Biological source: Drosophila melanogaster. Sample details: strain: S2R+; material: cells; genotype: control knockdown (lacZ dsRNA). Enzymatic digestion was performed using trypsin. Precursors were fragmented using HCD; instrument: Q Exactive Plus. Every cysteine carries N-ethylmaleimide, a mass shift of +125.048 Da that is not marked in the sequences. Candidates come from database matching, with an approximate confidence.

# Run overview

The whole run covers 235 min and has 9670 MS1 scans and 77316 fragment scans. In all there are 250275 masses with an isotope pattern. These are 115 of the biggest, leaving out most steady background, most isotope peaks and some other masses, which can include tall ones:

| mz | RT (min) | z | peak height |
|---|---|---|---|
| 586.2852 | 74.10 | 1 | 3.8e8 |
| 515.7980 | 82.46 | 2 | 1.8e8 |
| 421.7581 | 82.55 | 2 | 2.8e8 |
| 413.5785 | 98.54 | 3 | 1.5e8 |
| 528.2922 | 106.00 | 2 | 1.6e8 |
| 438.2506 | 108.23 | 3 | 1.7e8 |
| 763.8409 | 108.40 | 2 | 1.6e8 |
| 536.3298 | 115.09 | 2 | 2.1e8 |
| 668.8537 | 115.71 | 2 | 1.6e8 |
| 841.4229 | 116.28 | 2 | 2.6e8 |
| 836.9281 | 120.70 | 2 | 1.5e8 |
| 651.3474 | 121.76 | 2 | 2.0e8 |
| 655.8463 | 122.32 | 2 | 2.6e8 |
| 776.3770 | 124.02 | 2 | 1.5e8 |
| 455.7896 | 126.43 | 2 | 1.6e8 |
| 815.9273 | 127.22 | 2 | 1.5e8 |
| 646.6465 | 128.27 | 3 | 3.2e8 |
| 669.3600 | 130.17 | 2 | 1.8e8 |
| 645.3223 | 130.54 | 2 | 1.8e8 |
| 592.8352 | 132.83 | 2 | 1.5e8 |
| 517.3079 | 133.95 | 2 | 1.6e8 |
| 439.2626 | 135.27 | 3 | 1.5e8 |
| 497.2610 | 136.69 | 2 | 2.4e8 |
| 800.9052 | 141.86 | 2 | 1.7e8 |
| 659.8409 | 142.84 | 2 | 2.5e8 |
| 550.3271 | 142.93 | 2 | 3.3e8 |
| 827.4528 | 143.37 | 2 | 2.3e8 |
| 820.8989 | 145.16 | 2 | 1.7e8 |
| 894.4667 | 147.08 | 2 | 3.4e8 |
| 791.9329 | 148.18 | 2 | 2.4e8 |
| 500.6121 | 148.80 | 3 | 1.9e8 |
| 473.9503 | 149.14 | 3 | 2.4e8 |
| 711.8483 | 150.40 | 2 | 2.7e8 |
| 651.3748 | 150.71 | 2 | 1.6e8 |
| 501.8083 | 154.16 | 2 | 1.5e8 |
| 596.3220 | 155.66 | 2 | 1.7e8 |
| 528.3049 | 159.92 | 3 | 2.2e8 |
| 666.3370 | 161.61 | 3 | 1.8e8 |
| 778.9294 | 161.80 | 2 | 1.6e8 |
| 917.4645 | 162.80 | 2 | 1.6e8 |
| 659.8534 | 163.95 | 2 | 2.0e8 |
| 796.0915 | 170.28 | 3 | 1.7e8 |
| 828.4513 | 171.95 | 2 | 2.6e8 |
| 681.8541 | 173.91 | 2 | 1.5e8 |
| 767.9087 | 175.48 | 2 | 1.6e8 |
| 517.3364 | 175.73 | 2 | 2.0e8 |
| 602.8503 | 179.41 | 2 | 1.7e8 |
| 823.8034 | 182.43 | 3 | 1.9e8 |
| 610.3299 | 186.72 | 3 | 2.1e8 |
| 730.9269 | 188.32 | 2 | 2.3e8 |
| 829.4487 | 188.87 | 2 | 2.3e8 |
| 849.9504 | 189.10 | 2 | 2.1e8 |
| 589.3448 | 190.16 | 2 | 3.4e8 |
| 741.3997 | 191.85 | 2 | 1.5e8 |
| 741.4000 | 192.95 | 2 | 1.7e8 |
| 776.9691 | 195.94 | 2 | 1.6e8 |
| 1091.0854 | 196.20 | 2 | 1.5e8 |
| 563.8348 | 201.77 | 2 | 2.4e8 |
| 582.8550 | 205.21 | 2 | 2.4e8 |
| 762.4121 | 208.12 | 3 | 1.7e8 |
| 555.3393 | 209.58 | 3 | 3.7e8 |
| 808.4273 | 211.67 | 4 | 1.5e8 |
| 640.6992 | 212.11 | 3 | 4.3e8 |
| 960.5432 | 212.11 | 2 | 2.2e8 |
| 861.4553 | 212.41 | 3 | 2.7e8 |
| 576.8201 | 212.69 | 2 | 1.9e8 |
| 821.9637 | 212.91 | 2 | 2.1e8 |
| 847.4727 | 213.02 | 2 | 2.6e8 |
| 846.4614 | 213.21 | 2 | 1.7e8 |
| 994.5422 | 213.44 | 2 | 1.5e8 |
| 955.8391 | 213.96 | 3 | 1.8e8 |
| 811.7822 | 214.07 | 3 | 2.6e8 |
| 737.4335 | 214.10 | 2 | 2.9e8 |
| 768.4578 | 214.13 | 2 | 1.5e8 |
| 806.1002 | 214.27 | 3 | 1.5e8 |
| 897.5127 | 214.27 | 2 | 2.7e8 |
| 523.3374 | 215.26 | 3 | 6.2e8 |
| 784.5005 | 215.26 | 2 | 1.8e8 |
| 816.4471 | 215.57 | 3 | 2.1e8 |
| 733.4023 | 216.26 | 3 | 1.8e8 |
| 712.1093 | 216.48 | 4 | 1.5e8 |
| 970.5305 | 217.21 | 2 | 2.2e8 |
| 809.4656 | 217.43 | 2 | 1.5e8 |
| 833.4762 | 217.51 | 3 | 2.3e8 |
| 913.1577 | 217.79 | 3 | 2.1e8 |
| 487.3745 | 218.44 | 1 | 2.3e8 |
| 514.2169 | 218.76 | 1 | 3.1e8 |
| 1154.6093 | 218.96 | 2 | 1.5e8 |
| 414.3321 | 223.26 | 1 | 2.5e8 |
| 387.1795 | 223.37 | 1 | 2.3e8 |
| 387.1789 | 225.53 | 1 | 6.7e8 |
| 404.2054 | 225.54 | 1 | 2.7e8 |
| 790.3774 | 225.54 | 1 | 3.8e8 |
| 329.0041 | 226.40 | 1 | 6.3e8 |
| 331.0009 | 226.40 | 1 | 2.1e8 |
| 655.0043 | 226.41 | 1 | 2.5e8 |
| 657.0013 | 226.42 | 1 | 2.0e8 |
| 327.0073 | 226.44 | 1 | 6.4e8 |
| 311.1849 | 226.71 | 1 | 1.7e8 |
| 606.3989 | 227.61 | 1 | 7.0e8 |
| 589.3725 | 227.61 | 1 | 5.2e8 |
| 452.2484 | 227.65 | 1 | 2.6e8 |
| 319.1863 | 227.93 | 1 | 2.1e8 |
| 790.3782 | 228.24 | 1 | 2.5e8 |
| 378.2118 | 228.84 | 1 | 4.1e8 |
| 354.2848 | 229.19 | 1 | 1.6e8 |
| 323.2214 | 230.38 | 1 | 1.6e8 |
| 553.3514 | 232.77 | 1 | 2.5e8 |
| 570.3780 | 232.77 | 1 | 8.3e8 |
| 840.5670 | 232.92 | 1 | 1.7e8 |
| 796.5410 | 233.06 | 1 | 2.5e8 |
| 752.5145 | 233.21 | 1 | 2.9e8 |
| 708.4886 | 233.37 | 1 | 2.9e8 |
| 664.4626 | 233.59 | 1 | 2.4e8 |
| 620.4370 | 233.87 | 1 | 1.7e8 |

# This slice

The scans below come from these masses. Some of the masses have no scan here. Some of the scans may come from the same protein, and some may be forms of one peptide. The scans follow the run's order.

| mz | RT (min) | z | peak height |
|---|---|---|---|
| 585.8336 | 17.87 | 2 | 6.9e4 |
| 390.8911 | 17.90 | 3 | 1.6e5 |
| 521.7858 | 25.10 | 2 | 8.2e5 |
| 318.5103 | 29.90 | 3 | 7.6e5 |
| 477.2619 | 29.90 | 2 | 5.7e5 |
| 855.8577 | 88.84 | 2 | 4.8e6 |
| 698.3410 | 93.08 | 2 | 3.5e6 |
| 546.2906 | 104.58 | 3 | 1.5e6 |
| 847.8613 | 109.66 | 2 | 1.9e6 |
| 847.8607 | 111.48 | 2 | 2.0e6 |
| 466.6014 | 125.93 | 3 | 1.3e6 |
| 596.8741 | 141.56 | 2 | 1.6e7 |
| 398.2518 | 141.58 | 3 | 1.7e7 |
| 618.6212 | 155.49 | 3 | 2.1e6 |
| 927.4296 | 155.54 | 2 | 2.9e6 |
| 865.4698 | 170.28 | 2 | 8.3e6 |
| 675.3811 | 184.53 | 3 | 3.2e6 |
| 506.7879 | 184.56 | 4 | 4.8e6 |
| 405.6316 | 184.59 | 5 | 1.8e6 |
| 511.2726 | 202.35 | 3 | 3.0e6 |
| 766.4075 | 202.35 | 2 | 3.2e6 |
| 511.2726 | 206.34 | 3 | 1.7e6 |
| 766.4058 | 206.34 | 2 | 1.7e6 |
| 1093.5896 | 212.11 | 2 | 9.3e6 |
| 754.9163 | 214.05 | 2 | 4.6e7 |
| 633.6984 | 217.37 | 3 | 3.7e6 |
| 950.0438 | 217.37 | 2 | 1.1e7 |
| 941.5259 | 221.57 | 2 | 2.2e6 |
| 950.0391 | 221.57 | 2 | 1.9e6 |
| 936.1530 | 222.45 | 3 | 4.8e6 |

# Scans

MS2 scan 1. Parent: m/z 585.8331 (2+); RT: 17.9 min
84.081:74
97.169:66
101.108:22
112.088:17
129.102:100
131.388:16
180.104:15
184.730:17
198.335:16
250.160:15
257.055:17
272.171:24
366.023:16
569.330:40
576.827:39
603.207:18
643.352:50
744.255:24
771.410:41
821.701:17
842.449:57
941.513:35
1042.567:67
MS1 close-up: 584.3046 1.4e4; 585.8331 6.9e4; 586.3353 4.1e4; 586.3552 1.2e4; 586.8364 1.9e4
Annotated peaks: Imm-K-NH3 = 84.081, a1 = 101.108, Imm-R-NH3 = 112.088, y2 = 272.171, prec-H2O(2+) = 576.827, y6 = 643.352, y7 = 771.410, y8 = 842.449, y9 = 941.513, y10 = 1042.567
Likeliest peptide: KTVAQAQTAPR (99%)
From: Golgi-specific brefeldin A-resistance guanine nucleotide exchange factor 1 (garz, A1Z8W8)

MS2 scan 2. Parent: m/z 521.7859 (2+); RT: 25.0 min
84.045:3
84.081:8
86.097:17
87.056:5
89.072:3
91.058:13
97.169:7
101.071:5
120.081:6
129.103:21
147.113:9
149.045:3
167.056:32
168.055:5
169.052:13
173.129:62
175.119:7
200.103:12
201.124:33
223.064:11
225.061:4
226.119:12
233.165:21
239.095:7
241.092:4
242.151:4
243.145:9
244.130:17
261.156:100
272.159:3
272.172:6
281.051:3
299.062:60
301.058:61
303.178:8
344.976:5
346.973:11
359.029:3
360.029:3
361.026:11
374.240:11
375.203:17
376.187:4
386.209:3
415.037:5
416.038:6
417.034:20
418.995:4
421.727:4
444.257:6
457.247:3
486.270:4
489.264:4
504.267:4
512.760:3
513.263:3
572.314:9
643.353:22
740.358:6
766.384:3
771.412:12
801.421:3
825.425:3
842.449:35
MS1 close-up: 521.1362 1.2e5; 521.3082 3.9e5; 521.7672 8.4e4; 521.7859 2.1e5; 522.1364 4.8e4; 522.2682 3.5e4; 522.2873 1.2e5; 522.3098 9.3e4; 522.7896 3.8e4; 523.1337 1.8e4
Relative to scan 1, the neutral mass is about 128.09 Da lighter. The peaks in common include scan 1's y2, y6 and y8.
Annotated peaks: Imm-Q-NH3 = 84.045, Imm-Q = 101.071, a2 = 173.129, y1 = 175.119, b2 = 201.124, b3 = 272.159, y2 = 272.172, y7(2+) = 386.209, y8(2+) = 421.727, y4 = 444.257, y5 = 572.314, y6 = 643.353, y8-NH3 = 825.425, y8 = 842.449
Likeliest peptide: TVAQAQTAPR (99%)
From: Golgi-specific brefeldin A-resistance guanine nucleotide exchange factor 1 (garz, A1Z8W8)

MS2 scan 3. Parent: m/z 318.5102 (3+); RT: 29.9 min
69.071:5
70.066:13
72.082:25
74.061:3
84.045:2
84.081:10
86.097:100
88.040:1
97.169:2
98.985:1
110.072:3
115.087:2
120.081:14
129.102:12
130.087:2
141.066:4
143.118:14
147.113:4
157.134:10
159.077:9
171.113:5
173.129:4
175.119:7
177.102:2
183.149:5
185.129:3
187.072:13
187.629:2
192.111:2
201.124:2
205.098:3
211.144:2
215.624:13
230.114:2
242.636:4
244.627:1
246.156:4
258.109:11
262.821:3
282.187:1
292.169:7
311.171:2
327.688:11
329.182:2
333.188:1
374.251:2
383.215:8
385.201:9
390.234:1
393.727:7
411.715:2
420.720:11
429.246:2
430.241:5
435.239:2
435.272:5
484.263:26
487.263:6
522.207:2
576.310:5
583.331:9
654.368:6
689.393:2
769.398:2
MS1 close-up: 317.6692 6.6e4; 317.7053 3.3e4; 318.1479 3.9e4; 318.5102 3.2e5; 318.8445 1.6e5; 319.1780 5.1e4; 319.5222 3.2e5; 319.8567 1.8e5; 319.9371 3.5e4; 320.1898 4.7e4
Annotated peaks: Imm-V = 72.082, Imm-T = 74.061, Imm-L/I = 86.097, Imm-D = 88.040, Imm-H = 110.072, int(AV-CO) = 143.118, a2 = 157.134, int(AD-CO) = 159.077, int(AV) = 171.113, int(VT-CO) = 173.129, y1 = 175.119, b2 = 185.129, int(AD) = 187.072, y3(2+) = 192.111, int(VT) = 201.124, y4(2+) = 242.636, y2 = 246.156, int(ADA) = 258.109, y5(2+) = 292.169, y6(2+) = 327.688, y3 = 383.215, y7(2+) = 385.201, y8-H2O(2+) = 411.715, y8(2+) = 420.720, y4 = 484.263, y5 = 583.331, y6 = 654.368, y7 = 769.398
Likeliest peptide: IADAVTHAR (99%)
From: Golgi-specific brefeldin A-resistance guanine nucleotide exchange factor 1 (garz, A1Z8W8)

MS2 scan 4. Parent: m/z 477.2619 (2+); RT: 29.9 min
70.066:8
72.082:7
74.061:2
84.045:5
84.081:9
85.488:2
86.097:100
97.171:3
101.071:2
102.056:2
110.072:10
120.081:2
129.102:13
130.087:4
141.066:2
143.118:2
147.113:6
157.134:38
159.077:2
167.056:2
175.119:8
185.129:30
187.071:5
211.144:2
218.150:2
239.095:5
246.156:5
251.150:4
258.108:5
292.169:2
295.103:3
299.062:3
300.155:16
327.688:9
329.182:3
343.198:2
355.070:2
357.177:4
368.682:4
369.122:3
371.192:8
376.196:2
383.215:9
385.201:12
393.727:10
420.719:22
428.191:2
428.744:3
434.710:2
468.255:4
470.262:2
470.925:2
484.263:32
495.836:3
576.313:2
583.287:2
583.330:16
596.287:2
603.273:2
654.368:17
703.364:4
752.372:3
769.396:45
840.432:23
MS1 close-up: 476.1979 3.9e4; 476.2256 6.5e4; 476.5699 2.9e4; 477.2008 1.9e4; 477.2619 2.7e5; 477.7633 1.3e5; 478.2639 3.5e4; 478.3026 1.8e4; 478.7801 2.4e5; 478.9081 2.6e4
The same neutral mass as scan 3, in a different charge state and at about the same time. Shared peaks include scan 3's y4, y5, y5(2+), y6, y6(2+), y7, y7(2+) and y8(2+).
Annotated peaks: Imm-V = 72.082, Imm-T = 74.061, Imm-L/I = 86.097, Imm-H = 110.072, a2 = 157.134, int(AD-CO) = 159.077, y1 = 175.119, b2 = 185.129, int(AD) = 187.071, y2 = 246.156, int(ADA) = 258.108, y5(2+) = 292.169, b3 = 300.155, y6(2+) = 327.688, a4 = 343.198, int(ADAV) = 357.177, b4 = 371.192, y7-H2O(2+) = 376.196, y3 = 383.215, y7(2+) = 385.201, y8(2+) = 420.719, prec-H2O(2+) = 468.255, b5 = 470.262, y4 = 484.263, y5 = 583.330, y6 = 654.368, y7-NH3 = 752.372, y7 = 769.396, y8 = 840.432
Likeliest peptide: IADAVTHAR (99%)
From: Golgi-specific brefeldin A-resistance guanine nucleotide exchange factor 1 (garz, A1Z8W8)

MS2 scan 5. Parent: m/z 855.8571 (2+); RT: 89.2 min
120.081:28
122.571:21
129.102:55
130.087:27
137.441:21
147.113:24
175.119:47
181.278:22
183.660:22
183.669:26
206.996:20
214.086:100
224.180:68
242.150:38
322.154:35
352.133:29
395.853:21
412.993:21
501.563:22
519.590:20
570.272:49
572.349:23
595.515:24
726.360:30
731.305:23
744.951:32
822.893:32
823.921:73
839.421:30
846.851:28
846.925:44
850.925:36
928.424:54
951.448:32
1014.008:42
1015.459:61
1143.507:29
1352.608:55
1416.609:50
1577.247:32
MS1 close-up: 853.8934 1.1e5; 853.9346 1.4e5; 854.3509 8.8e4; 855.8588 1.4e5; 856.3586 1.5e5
Annotated peaks: Imm-F = 120.081, y1 = 175.119, y2 = 322.154, b3 = 352.133, y4 = 570.272, y6 = 726.360, prec-H2O(2+) = 846.851, y8 = 928.424, y9 = 1015.459, y10 = 1143.507, y13-CH4SO = 1352.608, y13 = 1416.609
Likeliest peptide: FM(ox)GTDQSSDGVTFM(ox)R (99%)
From: Golgi-specific brefeldin A-resistance guanine nucleotide exchange factor 1 (garz, A1Z8W8)

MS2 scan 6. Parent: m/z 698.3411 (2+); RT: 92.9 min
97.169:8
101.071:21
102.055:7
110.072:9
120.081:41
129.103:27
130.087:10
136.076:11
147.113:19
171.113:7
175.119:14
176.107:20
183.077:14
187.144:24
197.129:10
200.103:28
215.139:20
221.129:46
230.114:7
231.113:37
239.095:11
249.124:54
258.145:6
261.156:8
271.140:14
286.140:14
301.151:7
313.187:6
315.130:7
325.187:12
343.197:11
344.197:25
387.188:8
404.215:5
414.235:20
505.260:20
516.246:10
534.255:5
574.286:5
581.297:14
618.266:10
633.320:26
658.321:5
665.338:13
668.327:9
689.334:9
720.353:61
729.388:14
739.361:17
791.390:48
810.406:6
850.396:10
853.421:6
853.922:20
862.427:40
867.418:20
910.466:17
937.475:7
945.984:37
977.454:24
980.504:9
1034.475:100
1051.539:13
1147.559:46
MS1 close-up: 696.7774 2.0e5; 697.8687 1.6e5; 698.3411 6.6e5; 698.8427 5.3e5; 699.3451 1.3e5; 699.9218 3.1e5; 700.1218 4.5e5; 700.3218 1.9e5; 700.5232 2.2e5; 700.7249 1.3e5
Annotated peaks: Imm-Q = 101.071, Imm-E = 102.055, Imm-F = 120.081, y1-H2O = 129.103, y1-NH3 = 130.087, y1 = 147.113, int(IG) = 171.113, a2 = 221.129, int(TQ) = 230.114, b2-H2O = 231.113, b2 = 249.124, y2-H2O = 258.145, int(IGD) = 286.140, int(ATQ) = 301.151, int(GDAA) = 315.130, b3-H2O = 344.197, y3-NH3 = 387.188, y3 = 404.215, y4 = 505.260, b5-H2O = 516.246, b5 = 534.255, y12(2+) = 574.286, y6 = 633.320, b7-H2O = 658.321, prec-H2O(2+) = 689.334, y7 = 720.353, y8 = 791.390, y9 = 862.427, y10 = 977.454, y11 = 1034.475, y12 = 1147.559
Likeliest peptide: FTIGDAASGATQEK (99%)
From: Golgi-specific brefeldin A-resistance guanine nucleotide exchange factor 1 (garz, A1Z8W8)
Looks chimeric with: LTQAIQAADYATK [z=2] - b2 = 215.139, b3 = 343.197, b4 = 414.235, y6 = 668.327, y7 = 739.361, y8 = 867.418, y9 = 980.504, y10 = 1051.539

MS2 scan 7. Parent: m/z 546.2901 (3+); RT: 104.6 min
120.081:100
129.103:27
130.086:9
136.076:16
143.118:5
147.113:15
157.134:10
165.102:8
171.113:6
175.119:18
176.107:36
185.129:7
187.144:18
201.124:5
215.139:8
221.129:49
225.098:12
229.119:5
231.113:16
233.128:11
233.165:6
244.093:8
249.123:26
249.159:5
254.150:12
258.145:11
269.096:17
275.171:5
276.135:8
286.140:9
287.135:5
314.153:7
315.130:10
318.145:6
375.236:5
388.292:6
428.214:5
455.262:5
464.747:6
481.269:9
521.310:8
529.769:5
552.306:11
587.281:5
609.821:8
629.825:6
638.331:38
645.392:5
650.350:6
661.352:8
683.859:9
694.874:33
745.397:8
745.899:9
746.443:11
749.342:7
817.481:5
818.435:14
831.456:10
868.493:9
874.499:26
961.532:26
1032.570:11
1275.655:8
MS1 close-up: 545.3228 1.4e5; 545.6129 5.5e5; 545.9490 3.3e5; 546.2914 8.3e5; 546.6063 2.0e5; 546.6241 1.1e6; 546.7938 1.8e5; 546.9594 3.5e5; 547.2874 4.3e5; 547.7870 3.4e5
Compared with scan 6, the neutral mass is about 241.18 Da heavier. The peaks in common include scan 6's b2 and y1. Moved by the same mass: that scan's y3 to 645.392 (y5 here), y4 to 746.443 (y6 here), y6 to 874.499 (y8 here), y7 to 961.532 (y9 here), y8 to 1032.570 (y10 here).
Annotated peaks: Imm-F = 120.081, y1-H2O = 129.103, y1-NH3 = 130.086, int(IG-CO) = 143.118, y1 = 147.113, int(IG) = 171.113, int(TI-CO) = 187.144, int(TI) = 215.139, a2 = 221.129, b2-H2O = 231.113, int(GDA) = 244.093, b2 = 249.123, int(EK) = 258.145, int(IGD) = 286.140, int(AASG) = 287.135, int(GDAA) = 315.130, y3 = 388.292, y9(2+) = 481.269, y11(2+) = 552.306, b6-H2O = 587.281, y12(2+) = 609.821, y13(2+) = 638.331, y5 = 645.392, y14(2+) = 694.874, y15(2+) = 745.397, y15(2+) iso1 = 745.899, y6 = 746.443, y7 = 817.481, y8 = 874.499, y9 = 961.532, y10 = 1032.570, y13 = 1275.655
Likeliest peptide: FTIGDAASGATQEKLK (99%)
From: Golgi-specific brefeldin A-resistance guanine nucleotide exchange factor 1 (garz, A1Z8W8)

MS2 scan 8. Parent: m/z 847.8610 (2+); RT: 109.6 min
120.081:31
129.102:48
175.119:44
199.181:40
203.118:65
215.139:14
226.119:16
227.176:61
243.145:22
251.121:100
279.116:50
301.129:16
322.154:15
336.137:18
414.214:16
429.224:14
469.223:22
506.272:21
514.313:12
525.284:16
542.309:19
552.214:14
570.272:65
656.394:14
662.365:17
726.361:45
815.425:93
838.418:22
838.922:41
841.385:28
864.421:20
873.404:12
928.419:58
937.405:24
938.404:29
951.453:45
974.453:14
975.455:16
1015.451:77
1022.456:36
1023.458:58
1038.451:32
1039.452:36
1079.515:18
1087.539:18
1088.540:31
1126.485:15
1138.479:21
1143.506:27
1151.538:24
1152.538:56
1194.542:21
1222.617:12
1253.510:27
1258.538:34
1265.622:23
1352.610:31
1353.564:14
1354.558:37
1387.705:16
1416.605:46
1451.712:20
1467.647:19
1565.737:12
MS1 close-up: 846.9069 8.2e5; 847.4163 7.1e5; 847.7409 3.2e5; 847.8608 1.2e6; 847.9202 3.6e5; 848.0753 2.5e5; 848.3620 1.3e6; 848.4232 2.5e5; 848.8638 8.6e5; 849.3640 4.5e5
Compared with scan 5, the neutral mass is about 15.99 Da lighter. Recurring here: scan 5's y1, y2, y4, y6, y8, y9, y10 and y13. Shifted by that mass: that scan's b3 to 336.137.
Annotated peaks: Imm-F = 120.081, y1 = 175.119, a2 = 251.121, b2 = 279.116, y2 = 322.154, b3 = 336.137, y3 = 469.223, y4-CH4SO = 506.272, b5 = 552.214, y4 = 570.272, y6-CH4SO = 662.365, y6 = 726.361, y7 = 841.385, y8-CH4SO = 864.421, y8 = 928.419, y9-CH4SO = 951.453, y9 = 1015.451, y10-CH4SO = 1079.515, y10-NH3 = 1126.485, y10 = 1143.506, y11-CH4SO = 1194.542, y11 = 1258.538, y13-CH4SO = 1352.610, y13 = 1416.605
Likeliest peptide: FMGTDQSSDGVTFM(ox)R (99%)
From: Golgi-specific brefeldin A-resistance guanine nucleotide exchange factor 1 (garz, A1Z8W8)
Looks chimeric with: KNWILTGSDDM(ox)QIR [z=2] - b2 = 243.145, b3 = 429.224, b4 = 542.309, y8 = 937.405, y9 = 1038.451, y10 = 1151.538

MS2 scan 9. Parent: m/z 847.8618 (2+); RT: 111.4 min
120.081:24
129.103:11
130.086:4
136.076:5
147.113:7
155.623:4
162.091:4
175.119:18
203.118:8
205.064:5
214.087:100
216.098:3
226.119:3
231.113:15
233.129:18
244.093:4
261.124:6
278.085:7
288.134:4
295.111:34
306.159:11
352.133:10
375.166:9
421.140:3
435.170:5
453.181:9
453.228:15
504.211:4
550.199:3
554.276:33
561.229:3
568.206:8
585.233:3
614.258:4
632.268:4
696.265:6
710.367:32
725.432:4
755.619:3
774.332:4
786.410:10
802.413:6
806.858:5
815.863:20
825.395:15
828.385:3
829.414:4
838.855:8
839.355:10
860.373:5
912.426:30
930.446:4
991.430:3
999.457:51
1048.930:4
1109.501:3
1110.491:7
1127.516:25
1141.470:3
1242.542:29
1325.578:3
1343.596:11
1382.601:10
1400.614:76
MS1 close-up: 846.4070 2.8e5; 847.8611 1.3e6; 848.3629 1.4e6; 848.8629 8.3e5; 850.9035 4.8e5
Relative to scan 5, the neutral mass is about 15.99 Da lighter. Shared peaks include that scan's b3 and y1. Shifted by that mass: that scan's y2 to 306.159, y4 to 554.276, y6 to 710.367, y8 to 912.426, y9 to 999.457.
Annotated peaks: Imm-F = 120.081, y1 = 175.119, int(M(ox)G) = 205.064, int(QS) = 216.098, b2-CH4SO = 231.113, int(DQ) = 244.093, b3-CH4SO = 288.134, b2 = 295.111, y2 = 306.159, b3 = 352.133, int(M(ox)GTD) = 421.140, b4-H2O = 435.170, b4 = 453.181, y3 = 453.228, b5-CH4SO = 504.211, b5-H2O = 550.199, y4 = 554.276, b5 = 568.206, b6-CH4SO = 632.268, b6 = 696.265, y6 = 710.367, y14(2+) = 774.332, prec-CH4SO(2+) = 815.863, y7 = 825.395, prec-H2O(2+) = 838.855, prec-NH3(2+) = 839.355, y8 = 912.426, y9 = 999.457, y10-H2O = 1109.501, y10-NH3 = 1110.491, y10 = 1127.516, y11 = 1242.542, y12-H2O = 1325.578, y12 = 1343.596, y13-H2O = 1382.601, y13 = 1400.614
Likeliest peptide: FM(ox)GTDQSSDGVTFMR (99%)
From: Golgi-specific brefeldin A-resistance guanine nucleotide exchange factor 1 (garz, A1Z8W8)

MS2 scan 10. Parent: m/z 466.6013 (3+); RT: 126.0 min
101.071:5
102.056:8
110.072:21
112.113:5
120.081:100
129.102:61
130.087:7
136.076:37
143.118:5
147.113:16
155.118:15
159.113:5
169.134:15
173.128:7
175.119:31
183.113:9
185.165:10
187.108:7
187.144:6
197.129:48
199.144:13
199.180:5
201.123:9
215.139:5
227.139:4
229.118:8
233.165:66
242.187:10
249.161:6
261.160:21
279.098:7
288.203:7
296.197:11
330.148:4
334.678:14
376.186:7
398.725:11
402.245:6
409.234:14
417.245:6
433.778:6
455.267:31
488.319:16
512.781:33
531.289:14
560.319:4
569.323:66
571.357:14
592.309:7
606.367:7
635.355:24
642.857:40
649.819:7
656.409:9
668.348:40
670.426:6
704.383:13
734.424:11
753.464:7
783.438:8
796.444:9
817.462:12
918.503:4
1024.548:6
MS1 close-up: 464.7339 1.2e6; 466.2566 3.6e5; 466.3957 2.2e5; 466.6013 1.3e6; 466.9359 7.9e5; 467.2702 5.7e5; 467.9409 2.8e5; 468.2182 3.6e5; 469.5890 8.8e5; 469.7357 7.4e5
Annotated peaks: Imm-E = 102.056, Imm-H = 110.072, Imm-F = 120.081, y1 = 175.119, int(ID-CO) = 201.123, int(ID) = 229.118, a2 = 233.165, int(LK) = 242.187, b2 = 261.160, y5(2+) = 334.678, int(FID) = 376.186, y6(2+) = 398.725, y3 = 402.245, y7(2+) = 455.267, y8(2+) = 512.781, y4 = 531.289, y9-H2O(2+) = 560.319, y9(2+) = 569.323, y10(2+) = 642.857, y5 = 668.348, y6 = 796.444, y8 = 1024.548
Likeliest peptide: LFIDLKHELNR (99%)
From: Golgi-specific brefeldin A-resistance guanine nucleotide exchange factor 1 (garz, A1Z8W8)

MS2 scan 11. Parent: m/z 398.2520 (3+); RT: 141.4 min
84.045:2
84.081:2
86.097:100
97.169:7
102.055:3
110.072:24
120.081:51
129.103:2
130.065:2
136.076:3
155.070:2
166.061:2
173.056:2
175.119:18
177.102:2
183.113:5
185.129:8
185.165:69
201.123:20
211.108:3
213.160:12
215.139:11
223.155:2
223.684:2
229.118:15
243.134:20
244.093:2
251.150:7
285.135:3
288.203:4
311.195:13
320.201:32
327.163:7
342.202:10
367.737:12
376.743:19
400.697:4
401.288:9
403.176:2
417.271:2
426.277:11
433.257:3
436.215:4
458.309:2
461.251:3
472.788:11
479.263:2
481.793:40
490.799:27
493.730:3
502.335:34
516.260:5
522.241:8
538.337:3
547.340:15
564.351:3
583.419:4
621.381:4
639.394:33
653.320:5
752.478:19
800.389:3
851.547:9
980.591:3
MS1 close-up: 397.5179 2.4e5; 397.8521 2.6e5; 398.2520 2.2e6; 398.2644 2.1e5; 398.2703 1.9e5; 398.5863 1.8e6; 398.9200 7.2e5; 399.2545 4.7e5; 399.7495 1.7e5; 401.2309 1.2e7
Annotated peaks: Imm-E-H2O = 84.045, Imm-L/I = 86.097, Imm-E = 102.055, Imm-H = 110.072, y1 = 175.119, a2 = 185.165, int(EV-CO) = 201.123, int(EV-H2O) = 211.108, b2 = 213.160, int(TL) = 215.139, int(LH-CO) = 223.155, int(EV) = 229.118, int(IE) = 243.134, int(LH) = 251.150, y2 = 288.203, y5-H2O(2+) = 311.195, y5(2+) = 320.201, b3 = 342.202, y6-H2O(2+) = 367.737, y6(2+) = 376.743, y3 = 401.288, y7-H2O(2+) = 417.271, y7(2+) = 426.277, int(EVLH) = 479.263, y8-H2O(2+) = 481.793, y8(2+) = 490.799, y4 = 502.335, y9-H2O(2+) = 538.337, y9(2+) = 547.340, y5-H2O = 621.381, y5 = 639.394, y6 = 752.478, y7 = 851.547, y8 = 980.591
Likeliest peptide: VIEVLHTLIR (99%)
From: Golgi-specific brefeldin A-resistance guanine nucleotide exchange factor 1 (garz, A1Z8W8)

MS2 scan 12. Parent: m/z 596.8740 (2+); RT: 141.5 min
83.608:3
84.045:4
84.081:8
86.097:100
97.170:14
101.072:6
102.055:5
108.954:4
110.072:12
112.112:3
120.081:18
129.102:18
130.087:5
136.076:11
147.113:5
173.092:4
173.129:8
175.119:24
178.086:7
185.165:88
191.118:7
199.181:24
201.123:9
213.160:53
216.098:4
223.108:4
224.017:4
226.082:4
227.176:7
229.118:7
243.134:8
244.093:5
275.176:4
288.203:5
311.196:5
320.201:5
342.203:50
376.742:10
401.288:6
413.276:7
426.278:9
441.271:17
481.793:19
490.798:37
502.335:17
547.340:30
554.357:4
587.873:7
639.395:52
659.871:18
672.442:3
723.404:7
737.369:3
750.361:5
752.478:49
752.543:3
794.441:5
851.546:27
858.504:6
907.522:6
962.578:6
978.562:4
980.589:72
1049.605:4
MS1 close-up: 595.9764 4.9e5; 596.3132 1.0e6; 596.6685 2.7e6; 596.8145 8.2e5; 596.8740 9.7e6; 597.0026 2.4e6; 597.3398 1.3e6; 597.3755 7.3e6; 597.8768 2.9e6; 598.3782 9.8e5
Same neutral mass as scan 11, at another charge and at about the same time. Shared peaks include scan 11's y5(2+), y6, y6(2+), y7, y7(2+), y8, y8(2+) and y9(2+).
Annotated peaks: Imm-E-H2O = 84.045, Imm-L/I = 86.097, Imm-E = 102.055, Imm-H = 110.072, y1 = 175.119, a2 = 185.165, int(LI-CO) = 199.181, int(EV-CO) = 201.123, b2 = 213.160, int(LI) = 227.176, int(EV) = 229.118, int(IE) = 243.134, y2 = 288.203, y5-H2O(2+) = 311.196, y5(2+) = 320.201, b3 = 342.203, y6(2+) = 376.742, y3 = 401.288, a4 = 413.276, y7(2+) = 426.278, b4 = 441.271, y8-H2O(2+) = 481.793, y8(2+) = 490.798, y4 = 502.335, y9(2+) = 547.340, b5 = 554.357, prec-H2O(2+) = 587.873, y5 = 639.395, y6 = 752.478, y7 = 851.546, y8-H2O = 962.578, y8 = 980.589
Likeliest peptide: VIEVLHTLIR (99%)
From: Golgi-specific brefeldin A-resistance guanine nucleotide exchange factor 1 (garz, A1Z8W8)

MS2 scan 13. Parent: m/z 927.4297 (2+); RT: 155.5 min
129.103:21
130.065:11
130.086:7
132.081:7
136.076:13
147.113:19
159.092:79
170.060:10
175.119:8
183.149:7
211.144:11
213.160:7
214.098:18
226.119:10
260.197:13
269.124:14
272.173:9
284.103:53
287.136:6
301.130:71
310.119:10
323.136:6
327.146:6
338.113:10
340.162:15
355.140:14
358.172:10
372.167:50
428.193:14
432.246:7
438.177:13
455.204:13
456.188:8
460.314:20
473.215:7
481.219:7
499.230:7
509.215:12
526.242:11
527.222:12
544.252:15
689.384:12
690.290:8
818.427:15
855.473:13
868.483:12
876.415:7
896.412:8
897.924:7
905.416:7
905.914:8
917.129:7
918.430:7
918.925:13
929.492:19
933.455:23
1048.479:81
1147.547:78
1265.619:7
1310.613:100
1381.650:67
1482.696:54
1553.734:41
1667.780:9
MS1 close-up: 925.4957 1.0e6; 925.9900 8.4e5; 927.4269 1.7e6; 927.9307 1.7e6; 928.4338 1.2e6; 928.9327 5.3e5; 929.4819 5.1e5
Annotated peaks: y1-H2O = 129.103, y1-NH3 = 130.086, Imm-Y = 136.076, y1 = 147.113, Imm-W = 159.092, y2 = 260.197, int(NAT-H2O) = 269.124, b2-NH3 = 284.103, int(NAT) = 287.136, b2 = 301.130, b3-NH3 = 355.140, int(NATA) = 358.172, b3 = 372.167, b4-H2O = 455.204, b4-NH3 = 456.188, y4 = 460.314, b4 = 473.215, b5-H2O = 526.242, b5-NH3 = 527.222, b5 = 544.252, y6 = 689.384, b6-NH3 = 690.290, y7 = 818.427, prec-H2O(2+) = 918.430, prec-NH3(2+) = 918.925, y8 = 933.455, y9 = 1048.479, y10 = 1147.547, y11 = 1310.613, y12 = 1381.650, y13 = 1482.696, y14 = 1553.734, y15 = 1667.780
Likeliest peptide: WNATAYVDDENDSLLK (99%)
From: Golgi-specific brefeldin A-resistance guanine nucleotide exchange factor 1 (garz, A1Z8W8)

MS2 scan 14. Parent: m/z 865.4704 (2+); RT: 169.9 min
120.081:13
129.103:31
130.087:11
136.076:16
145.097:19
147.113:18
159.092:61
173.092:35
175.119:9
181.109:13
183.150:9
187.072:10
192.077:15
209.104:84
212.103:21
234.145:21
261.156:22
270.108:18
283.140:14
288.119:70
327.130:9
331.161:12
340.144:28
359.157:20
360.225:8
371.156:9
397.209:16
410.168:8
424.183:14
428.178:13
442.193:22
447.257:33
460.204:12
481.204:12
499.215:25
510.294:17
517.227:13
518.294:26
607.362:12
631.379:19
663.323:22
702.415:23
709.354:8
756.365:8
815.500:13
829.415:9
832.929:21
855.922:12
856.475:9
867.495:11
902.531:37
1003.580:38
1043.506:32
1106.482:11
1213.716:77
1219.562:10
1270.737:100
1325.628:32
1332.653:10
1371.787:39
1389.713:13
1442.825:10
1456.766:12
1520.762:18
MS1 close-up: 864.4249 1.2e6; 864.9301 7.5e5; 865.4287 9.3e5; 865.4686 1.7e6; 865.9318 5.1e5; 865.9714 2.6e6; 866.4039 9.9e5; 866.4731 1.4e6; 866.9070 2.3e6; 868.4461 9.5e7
Annotated peaks: y1-H2O = 129.103, y1-NH3 = 130.087, a2 = 145.097, y1 = 147.113, b2 = 173.092, int(AD) = 187.072, y2 = 261.156, b3-H2O = 270.108, b3 = 288.119, a4 = 331.161, b4 = 359.157, y3 = 360.225, b5-H2O = 442.193, y4 = 447.257, b5 = 460.204, b6-H2O = 499.215, b6 = 517.227, y5 = 518.294, y12(2+) = 607.362, y6 = 631.379, y7 = 702.415, b8-H2O = 709.354, y8 = 815.500, y9 = 902.531, y10 = 1003.580, y12 = 1213.716, y13 = 1270.737, y14 = 1371.787, y15 = 1442.825
Likeliest peptide: TADATGPLTSLALASVNK (99%)
From: Golgi-specific brefeldin A-resistance guanine nucleotide exchange factor 1 (garz, A1Z8W8)

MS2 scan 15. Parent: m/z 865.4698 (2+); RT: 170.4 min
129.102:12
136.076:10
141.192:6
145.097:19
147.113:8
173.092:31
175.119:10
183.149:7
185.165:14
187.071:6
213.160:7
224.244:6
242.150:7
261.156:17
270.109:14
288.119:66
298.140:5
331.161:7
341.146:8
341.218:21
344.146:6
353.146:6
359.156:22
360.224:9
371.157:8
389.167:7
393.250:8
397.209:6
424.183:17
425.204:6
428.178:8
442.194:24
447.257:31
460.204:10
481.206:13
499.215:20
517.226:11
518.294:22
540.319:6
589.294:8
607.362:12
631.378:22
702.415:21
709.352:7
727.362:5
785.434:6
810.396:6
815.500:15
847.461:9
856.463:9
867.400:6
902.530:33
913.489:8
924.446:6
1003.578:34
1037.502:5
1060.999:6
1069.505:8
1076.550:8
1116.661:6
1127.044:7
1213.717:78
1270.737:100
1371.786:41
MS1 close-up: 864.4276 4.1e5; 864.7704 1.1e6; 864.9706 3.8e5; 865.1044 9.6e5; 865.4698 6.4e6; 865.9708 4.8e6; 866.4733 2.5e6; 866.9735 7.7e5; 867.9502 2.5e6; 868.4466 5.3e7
The same precursor as scan 14 and at about the same time. Recurring here: that scan's y7, y8, y9, y10, y12, y12(2+), y13 and y14.
Annotated peaks: y1-H2O = 129.102, a2 = 145.097, y1 = 147.113, b2 = 173.092, int(AD) = 187.071, y2 = 261.156, b3-H2O = 270.109, b3 = 288.119, a4 = 331.161, b4-H2O = 341.146, b4 = 359.156, y3 = 360.224, b5-H2O = 442.194, y4 = 447.257, b5 = 460.204, b6-H2O = 499.215, b6 = 517.226, y5 = 518.294, y12(2+) = 607.362, y6 = 631.378, y7 = 702.415, b8-H2O = 709.352, b8 = 727.362, b9-H2O = 810.396, y8 = 815.500, prec-H2O(2+) = 856.463, y9 = 902.530, y10 = 1003.578, y11 = 1116.661, y12 = 1213.717, y13 = 1270.737, y14 = 1371.786
Likeliest peptide: TADATGPLTSLALASVNK (99%)
From: Golgi-specific brefeldin A-resistance guanine nucleotide exchange factor 1 (garz, A1Z8W8)

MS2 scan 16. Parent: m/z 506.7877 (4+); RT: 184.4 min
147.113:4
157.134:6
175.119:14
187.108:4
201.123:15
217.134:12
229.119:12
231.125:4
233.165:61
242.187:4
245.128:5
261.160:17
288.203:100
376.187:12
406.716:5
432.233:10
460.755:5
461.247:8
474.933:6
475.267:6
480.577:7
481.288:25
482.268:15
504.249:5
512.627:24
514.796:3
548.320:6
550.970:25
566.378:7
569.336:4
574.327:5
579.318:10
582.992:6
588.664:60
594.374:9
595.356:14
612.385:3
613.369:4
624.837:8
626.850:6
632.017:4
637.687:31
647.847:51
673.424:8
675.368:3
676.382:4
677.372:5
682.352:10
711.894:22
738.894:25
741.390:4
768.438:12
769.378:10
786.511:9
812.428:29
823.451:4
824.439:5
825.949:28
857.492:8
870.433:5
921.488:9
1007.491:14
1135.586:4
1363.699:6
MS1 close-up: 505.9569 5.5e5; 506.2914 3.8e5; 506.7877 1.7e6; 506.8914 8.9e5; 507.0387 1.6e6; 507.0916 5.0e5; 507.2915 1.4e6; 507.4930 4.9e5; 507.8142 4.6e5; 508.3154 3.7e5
Against scan 10, the neutral mass is about 626.34 Da heavier. Recurring here: that scan's b2 and y1. Shifted by that mass, divided by the ion's charge: scan 10's y5(2+) to 647.847 (y10(2+) here), y6(2+) to 711.894 (y11(2+) here), y7(2+) to 768.438 (y12(2+) here), y8(2+) to 825.949 (y13(2+) here).
Annotated peaks: y1 = 175.119, int(ID-CO) = 201.123, int(ID) = 229.119, a2 = 233.165, int(LK) = 242.187, b2 = 261.160, y2 = 288.203, int(FID) = 376.187, y10(3+) = 432.233, y11(3+) = 474.933, y11(3+) iso1 = 475.267, y12(3+) = 512.627, y8(2+) = 514.796, y13(3+) = 550.970, y9(2+) = 579.318, y14(3+) = 588.664, y15(3+) = 637.687, y10(2+) = 647.847, y11(2+) = 711.894, y12(2+) = 768.438, y13(2+) = 825.949
Likeliest peptide: LFIDLKHELNRIEDLR (99%)
From: Golgi-specific brefeldin A-resistance guanine nucleotide exchange factor 1 (garz, A1Z8W8)

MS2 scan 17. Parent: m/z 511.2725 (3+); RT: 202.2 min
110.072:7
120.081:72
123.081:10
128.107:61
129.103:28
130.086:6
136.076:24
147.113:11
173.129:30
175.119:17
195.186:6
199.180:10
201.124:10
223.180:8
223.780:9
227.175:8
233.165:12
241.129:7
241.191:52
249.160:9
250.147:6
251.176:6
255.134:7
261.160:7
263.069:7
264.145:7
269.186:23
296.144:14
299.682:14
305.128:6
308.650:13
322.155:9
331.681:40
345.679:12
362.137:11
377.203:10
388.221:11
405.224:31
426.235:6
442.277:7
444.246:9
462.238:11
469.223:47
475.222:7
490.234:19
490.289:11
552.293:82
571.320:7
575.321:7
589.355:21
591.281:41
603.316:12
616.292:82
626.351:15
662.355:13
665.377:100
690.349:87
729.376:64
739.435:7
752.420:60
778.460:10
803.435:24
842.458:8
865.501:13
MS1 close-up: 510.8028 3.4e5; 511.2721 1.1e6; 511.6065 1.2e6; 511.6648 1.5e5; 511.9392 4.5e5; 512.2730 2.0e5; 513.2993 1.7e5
Annotated peaks: Imm-F = 120.081, a2 = 173.129, y1 = 175.119, b2 = 201.124, b5(2+) = 296.144, y2-NH3 = 305.128, y4(2+) = 308.650, y2 = 322.155, b6(2+) = 345.679, int(DM(ox)V) = 362.137, y3-CH4SO = 405.224, b4-H2O = 426.235, b4 = 444.246, y3 = 469.223, int(DM(ox)VL) = 475.222, int(KDM(ox)V) = 490.234, y4-CH4SO = 552.293, b5 = 591.281, y4 = 616.292, b6-CH4SO = 626.351, a6 = 662.355, y5-CH4SO = 665.377, b6 = 690.349, y5 = 729.376, b7-CH4SO = 739.435, y6-CH4SO = 778.460, b7 = 803.435, y6 = 842.458
Likeliest peptide: SLKDM(ox)VLLFFM(ox)R (99%)
From: Golgi-specific brefeldin A-resistance guanine nucleotide exchange factor 1 (garz, A1Z8W8)

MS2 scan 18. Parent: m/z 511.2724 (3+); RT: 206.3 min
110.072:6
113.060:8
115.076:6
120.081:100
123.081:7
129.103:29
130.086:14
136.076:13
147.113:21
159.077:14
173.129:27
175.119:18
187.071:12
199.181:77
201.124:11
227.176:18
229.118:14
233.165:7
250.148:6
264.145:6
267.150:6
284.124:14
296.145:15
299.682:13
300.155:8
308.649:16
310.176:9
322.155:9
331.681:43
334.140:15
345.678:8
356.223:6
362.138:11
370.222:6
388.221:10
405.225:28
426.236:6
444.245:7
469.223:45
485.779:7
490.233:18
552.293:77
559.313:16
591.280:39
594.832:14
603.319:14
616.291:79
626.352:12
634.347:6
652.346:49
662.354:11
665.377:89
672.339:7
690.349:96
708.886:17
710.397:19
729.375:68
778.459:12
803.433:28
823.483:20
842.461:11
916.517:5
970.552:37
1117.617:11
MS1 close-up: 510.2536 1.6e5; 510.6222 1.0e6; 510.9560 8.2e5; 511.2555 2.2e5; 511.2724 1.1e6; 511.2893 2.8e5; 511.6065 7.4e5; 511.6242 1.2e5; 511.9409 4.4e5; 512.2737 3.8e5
The same precursor as scan 17, but 4 min later. Recurring here: that scan's b7, y1, y2, y3, y4, y4(2+), y5 and y6.
Annotated peaks: Imm-F = 120.081, a2 = 173.129, y1 = 175.119, int(LL-CO) = 199.181, b2 = 201.124, int(LL) = 227.176, b5(2+) = 296.145, y4(2+) = 308.649, y2 = 322.155, b6(2+) = 345.678, int(DM(ox)V) = 362.138, y3-CH4SO = 405.225, b4-H2O = 426.236, b4 = 444.245, y3 = 469.223, int(KDM(ox)V) = 490.233, y4-CH4SO = 552.293, b5 = 591.280, y4 = 616.291, b6-CH4SO = 626.352, a6 = 662.354, y5-CH4SO = 665.377, b6-H2O = 672.339, b6 = 690.349, y5 = 729.375, y6-CH4SO = 778.459, b7 = 803.433, y6 = 842.461, b8 = 916.517
Likeliest peptide: SLKDM(ox)VLLFFM(ox)R (99%)
From: Golgi-specific brefeldin A-resistance guanine nucleotide exchange factor 1 (garz, A1Z8W8)

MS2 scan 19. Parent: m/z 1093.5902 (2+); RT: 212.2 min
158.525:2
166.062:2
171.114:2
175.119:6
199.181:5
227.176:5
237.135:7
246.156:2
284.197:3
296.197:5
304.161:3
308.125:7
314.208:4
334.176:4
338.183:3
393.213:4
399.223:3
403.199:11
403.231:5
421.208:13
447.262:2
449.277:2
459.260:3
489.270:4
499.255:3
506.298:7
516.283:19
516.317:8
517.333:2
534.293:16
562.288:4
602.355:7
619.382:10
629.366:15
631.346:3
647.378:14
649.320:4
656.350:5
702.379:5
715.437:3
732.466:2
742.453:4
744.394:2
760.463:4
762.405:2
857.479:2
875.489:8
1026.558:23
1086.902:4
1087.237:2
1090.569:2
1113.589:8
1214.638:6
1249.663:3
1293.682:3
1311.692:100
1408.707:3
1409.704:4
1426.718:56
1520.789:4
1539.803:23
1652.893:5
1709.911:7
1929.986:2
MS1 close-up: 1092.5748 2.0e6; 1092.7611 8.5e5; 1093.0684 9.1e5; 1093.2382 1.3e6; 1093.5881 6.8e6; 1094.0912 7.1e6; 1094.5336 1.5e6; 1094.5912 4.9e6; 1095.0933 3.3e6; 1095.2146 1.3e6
Annotated peaks: int(GL) = 171.114, y1 = 175.119, a2 = 199.181, b2 = 227.176, int(GLI) = 284.197, b3-H2O = 296.197, y2 = 304.161, int(SYG) = 308.125, b3 = 314.208, int(YGL) = 334.176, int(GLID) = 399.223, y3 = 403.231, int(LSYG) = 421.208, int(YGLI) = 447.262, b4-H2O = 459.260, a5 = 506.298, b5-H2O = 516.283, y4 = 516.317, b5 = 534.293, a6 = 619.382, b6-H2O = 629.366, y5 = 631.346, b6 = 647.378, y12(2+) = 656.350, y6 = 702.379, a7 = 732.466, b7-H2O = 742.453, b7 = 760.463, b8-H2O = 857.479, b8 = 875.489, y9 = 1026.558, y10 = 1113.589, y11 = 1214.638, y12-H2O = 1293.682, y12 = 1311.692, y13-H2O = 1408.707, y13-NH3 = 1409.704, y13 = 1426.718, y14 = 1539.803, y15 = 1652.893, y16 = 1709.911
Likeliest peptide: LLSYGLIDPTSPNLADIVER (99%)
From: Golgi-specific brefeldin A-resistance guanine nucleotide exchange factor 1 (garz, A1Z8W8)

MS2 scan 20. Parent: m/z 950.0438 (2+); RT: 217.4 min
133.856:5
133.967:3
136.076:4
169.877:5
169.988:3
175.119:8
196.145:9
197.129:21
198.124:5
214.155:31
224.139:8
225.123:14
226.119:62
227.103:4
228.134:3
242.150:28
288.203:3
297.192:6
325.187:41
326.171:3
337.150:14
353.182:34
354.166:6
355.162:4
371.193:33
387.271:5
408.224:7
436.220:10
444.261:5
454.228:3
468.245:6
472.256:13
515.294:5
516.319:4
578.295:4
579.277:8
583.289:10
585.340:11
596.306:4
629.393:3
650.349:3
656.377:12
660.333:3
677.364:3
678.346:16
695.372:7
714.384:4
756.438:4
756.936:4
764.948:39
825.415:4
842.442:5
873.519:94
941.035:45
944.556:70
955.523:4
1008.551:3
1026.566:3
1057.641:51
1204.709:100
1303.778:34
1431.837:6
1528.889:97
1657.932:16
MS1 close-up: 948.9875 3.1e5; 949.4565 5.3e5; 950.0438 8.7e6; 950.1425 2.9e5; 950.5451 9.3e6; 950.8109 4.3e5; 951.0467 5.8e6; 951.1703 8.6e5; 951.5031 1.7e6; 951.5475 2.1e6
Annotated peaks: y1 = 175.119, int(PQ-CO) = 198.124, a2 = 214.155, b2-H2O = 224.139, b2-NH3 = 225.123, int(PQ) = 226.119, int(EP) = 227.103, int(QV) = 228.134, b2 = 242.150, y2 = 288.203, int(PQV) = 325.187, int(EPQ-H2O) = 337.150, b3-H2O = 353.182, b3-NH3 = 354.166, int(EPQ) = 355.162, b3 = 371.193, y3 = 387.271, int(EPQV) = 454.228, b4 = 468.245, int(PQVF) = 472.256, y4 = 516.319, b5-H2O = 578.295, b5-NH3 = 579.277, int(PQVFL) = 585.340, b5 = 596.306, y5 = 629.393, int(PQVFLA) = 656.377, b6-H2O = 677.364, b6-NH3 = 678.346, b6 = 695.372, y13-NH3(2+) = 756.438, y13-NH3(2+) iso1 = 756.936, y13(2+) = 764.948, b7-NH3 = 825.415, b7 = 842.442, y7 = 873.519, prec-H2O(2+) = 941.035, y8 = 944.556, b8 = 955.523, b9-H2O = 1008.551, b9 = 1026.566, y9 = 1057.641, y10 = 1204.709, y11 = 1303.778, y12 = 1431.837, y13 = 1528.889, y14 = 1657.932
Likeliest peptide: QIEPQVFLAPFLEVIR (99%)
From: Golgi-specific brefeldin A-resistance guanine nucleotide exchange factor 1 (garz, A1Z8W8)

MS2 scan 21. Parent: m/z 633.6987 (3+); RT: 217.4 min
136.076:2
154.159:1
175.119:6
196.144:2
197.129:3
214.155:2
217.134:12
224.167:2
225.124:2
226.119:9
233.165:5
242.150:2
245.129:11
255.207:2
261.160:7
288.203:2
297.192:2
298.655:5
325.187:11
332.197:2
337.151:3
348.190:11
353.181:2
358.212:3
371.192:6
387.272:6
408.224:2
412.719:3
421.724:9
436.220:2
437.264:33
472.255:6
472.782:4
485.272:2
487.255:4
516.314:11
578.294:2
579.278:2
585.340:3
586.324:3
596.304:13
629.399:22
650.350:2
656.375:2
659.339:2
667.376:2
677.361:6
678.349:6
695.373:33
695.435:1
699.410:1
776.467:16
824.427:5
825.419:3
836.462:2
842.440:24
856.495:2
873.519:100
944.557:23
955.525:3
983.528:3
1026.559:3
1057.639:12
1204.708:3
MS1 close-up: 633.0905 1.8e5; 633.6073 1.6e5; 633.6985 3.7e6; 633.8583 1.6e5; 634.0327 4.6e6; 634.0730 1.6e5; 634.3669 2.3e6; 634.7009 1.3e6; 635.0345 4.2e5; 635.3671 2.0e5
The same neutral mass as scan 20, at another charge and at about the same time. Shared peaks include that scan's y2, y3, y4, y5, y7, y8, y9 and y10.
Annotated peaks: y1 = 175.119, a2 = 214.155, int(PF-CO) = 217.134, b2-NH3 = 225.124, int(PQ) = 226.119, int(FL-CO) = 233.165, b2 = 242.150, int(PF) = 245.129, int(FL) = 261.160, y2 = 288.203, int(PQV) = 325.187, int(FLA) = 332.197, b3-H2O = 353.181, int(PFL) = 358.212, b3 = 371.192, y3 = 387.272, y7(2+) = 437.264, int(PQVF) = 472.255, y8(2+) = 472.782, int(PFLE) = 487.255, y4 = 516.314, b5-H2O = 578.294, b5-NH3 = 579.278, int(PQVFL) = 585.340, int(PFLEV) = 586.324, b5 = 596.304, y5 = 629.399, int(PQVFLA) = 656.375, a6 = 667.376, b6-H2O = 677.361, b6-NH3 = 678.349, b6 = 695.373, int(PFLEVI) = 699.410, y6 = 776.467, b7-H2O = 824.427, b7-NH3 = 825.419, b7 = 842.440, y7-NH3 = 856.495, y7 = 873.519, y8 = 944.557, b8 = 955.525, b9 = 1026.559, y9 = 1057.639, y10 = 1204.708
Likeliest peptide: QIEPQVFLAPFLEVIR (99%)
From: Golgi-specific brefeldin A-resistance guanine nucleotide exchange factor 1 (garz, A1Z8W8)

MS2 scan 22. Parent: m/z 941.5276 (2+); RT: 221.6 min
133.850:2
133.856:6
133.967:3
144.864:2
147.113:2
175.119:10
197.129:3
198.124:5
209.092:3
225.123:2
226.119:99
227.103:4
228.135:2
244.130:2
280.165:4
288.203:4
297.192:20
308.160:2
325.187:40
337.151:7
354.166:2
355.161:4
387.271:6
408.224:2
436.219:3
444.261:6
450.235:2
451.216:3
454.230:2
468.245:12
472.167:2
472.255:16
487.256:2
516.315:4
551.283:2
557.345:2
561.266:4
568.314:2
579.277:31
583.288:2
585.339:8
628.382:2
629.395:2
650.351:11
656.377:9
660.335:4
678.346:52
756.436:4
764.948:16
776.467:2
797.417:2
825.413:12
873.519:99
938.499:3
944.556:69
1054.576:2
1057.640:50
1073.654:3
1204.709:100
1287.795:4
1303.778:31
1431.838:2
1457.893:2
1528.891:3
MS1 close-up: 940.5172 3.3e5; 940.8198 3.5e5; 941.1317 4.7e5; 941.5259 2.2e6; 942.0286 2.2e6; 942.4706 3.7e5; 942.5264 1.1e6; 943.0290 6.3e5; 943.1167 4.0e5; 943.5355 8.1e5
Against scan 20, the neutral mass is about 17.03 Da lighter. Shared peaks include that scan's y7, y8, y9, y10, y11, y12, y13 and y13(2+). Moved by the same mass: that scan's b2 to 225.123, b3 to 354.166, b4 to 451.216, b5 to 579.277, b6 to 678.346.
Annotated peaks: y1 = 175.119, a2 = 197.129, int(PQ-CO) = 198.124, int(EP-H2O) = 209.092, b2 = 225.123, int(PQ) = 226.119, int(EP) = 227.103, int(QV) = 228.135, y2 = 288.203, int(PQV) = 325.187, int(EPQ-H2O) = 337.151, b3 = 354.166, int(EPQ) = 355.161, y3 = 387.271, b4 = 451.216, int(EPQV) = 454.230, int(IEPQ) = 468.245, int(PQVF) = 472.255, int(PFLE) = 487.256, y4 = 516.315, a5 = 551.283, b5-H2O = 561.266, b5 = 579.277, int(PQVFL) = 585.339, y5 = 629.395, a6 = 650.351, int(PQVFLA) = 656.377, b6-H2O = 660.335, b6 = 678.346, y13-NH3(2+) = 756.436, y13(2+) = 764.948, y6 = 776.467, a7 = 797.417, b7 = 825.413, y7 = 873.519, b8 = 938.499, y8 = 944.556, y9 = 1057.640, y10 = 1204.709, y11 = 1303.778, y12 = 1431.838, y13 = 1528.891
Likeliest peptide: (pyro)-QIEPQVFLAPFLEVIR (99%)
From: Golgi-specific brefeldin A-resistance guanine nucleotide exchange factor 1 (garz, A1Z8W8)

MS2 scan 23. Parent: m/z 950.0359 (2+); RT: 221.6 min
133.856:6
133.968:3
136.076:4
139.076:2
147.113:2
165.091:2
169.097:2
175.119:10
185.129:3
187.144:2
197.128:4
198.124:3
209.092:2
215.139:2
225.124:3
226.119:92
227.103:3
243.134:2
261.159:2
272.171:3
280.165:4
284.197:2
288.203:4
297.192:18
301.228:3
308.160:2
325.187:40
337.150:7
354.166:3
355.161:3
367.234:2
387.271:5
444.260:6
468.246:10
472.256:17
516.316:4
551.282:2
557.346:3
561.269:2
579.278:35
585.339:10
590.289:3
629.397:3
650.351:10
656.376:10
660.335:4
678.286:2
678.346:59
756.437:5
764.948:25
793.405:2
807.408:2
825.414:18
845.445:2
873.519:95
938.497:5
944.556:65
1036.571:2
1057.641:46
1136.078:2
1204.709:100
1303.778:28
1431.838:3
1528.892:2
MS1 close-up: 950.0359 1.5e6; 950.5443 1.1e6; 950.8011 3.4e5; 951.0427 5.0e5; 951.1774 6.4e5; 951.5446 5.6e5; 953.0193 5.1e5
Same precursor as scan 20, but 4 min later. Shared peaks include scan 20's y7, y8, y9, y10, y11, y12, y13 and y13(2+).
Annotated peaks: int(AP) = 169.097, y1 = 175.119, int(LA) = 185.129, int(PQ-CO) = 198.124, int(EP-H2O) = 209.092, int(IE-CO) = 215.139, b2-NH3 = 225.124, int(PQ) = 226.119, int(EP) = 227.103, int(IE) = 243.134, int(FL) = 261.159, y2 = 288.203, int(PQV) = 325.187, int(EPQ-H2O) = 337.150, b3-NH3 = 354.166, int(EPQ) = 355.161, y3 = 387.271, b4 = 468.246, int(PQVF) = 472.256, y4 = 516.316, b5-NH3 = 579.278, int(PQVFL) = 585.339, y5 = 629.397, int(PQVFLA) = 656.376, b6-NH3 = 678.346, y13-NH3(2+) = 756.437, y13(2+) = 764.948, b7-NH3 = 825.414, y7 = 873.519, b8-NH3 = 938.497, y8 = 944.556, y9 = 1057.641, y10 = 1204.709, y11 = 1303.778, y12 = 1431.838, y13 = 1528.892
Likeliest peptide: QIEPQVFLAPFLEVIR (99%)
From: Golgi-specific brefeldin A-resistance guanine nucleotide exchange factor 1 (garz, A1Z8W8)

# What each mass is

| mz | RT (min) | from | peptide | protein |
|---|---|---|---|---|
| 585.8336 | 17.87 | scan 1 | KTVAQAQTAPR | garz |
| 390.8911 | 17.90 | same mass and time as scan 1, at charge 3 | KTVAQAQTAPR | garz |
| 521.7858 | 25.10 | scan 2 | TVAQAQTAPR | garz |
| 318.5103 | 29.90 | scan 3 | IADAVTHAR | garz |
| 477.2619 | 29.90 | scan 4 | IADAVTHAR | garz |
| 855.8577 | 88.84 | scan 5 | FM(ox)GTDQSSDGVTFM(ox)R | garz |
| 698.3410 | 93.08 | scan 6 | FTIGDAASGATQEK | garz |
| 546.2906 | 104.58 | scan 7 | FTIGDAASGATQEKLK | garz |
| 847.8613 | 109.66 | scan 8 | FMGTDQSSDGVTFM(ox)R | garz |
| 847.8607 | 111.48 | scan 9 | FM(ox)GTDQSSDGVTFMR | garz |
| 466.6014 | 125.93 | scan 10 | LFIDLKHELNR | garz |
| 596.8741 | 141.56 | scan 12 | VIEVLHTLIR | garz |
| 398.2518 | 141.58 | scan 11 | VIEVLHTLIR | garz |
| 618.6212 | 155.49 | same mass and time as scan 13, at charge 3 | WNATAYVDDENDSLLK | garz |
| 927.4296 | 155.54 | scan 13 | WNATAYVDDENDSLLK | garz |
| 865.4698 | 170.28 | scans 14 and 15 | TADATGPLTSLALASVNK | garz |
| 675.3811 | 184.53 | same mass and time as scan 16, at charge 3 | LFIDLKHELNRIEDLR | garz |
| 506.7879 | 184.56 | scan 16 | LFIDLKHELNRIEDLR | garz |
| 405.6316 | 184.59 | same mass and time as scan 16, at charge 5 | LFIDLKHELNRIEDLR | garz |
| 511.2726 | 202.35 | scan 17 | SLKDM(ox)VLLFFM(ox)R | garz |
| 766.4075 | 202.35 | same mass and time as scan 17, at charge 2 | SLKDM(ox)VLLFFM(ox)R | garz |
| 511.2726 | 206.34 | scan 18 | SLKDM(ox)VLLFFM(ox)R | garz |
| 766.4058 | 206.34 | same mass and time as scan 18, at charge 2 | SLKDM(ox)VLLFFM(ox)R | garz |
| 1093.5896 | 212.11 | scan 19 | LLSYGLIDPTSPNLADIVER | garz |
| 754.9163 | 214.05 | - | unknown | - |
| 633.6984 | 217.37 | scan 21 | QIEPQVFLAPFLEVIR | garz |
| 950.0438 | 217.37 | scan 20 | QIEPQVFLAPFLEVIR | garz |
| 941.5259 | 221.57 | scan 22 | (pyro)-QIEPQVFLAPFLEVIR | garz |
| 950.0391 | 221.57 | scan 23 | QIEPQVFLAPFLEVIR | garz |
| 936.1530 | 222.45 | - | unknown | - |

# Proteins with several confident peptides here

- Scans 1, 2, 3, 4, 5, 6, 7, 8, 9, 10, 11, 12, 13, 14, 15, 16, 17, 18, 19, 20, 21, 22 and 23: 14 peptides of Golgi-specific brefeldin A-resistance guanine nucleotide exchange factor 1 (garz, A1Z8W8). These scans cover residues 28-147, 186-197, 214-229 and 231-241 of its 1983 residues.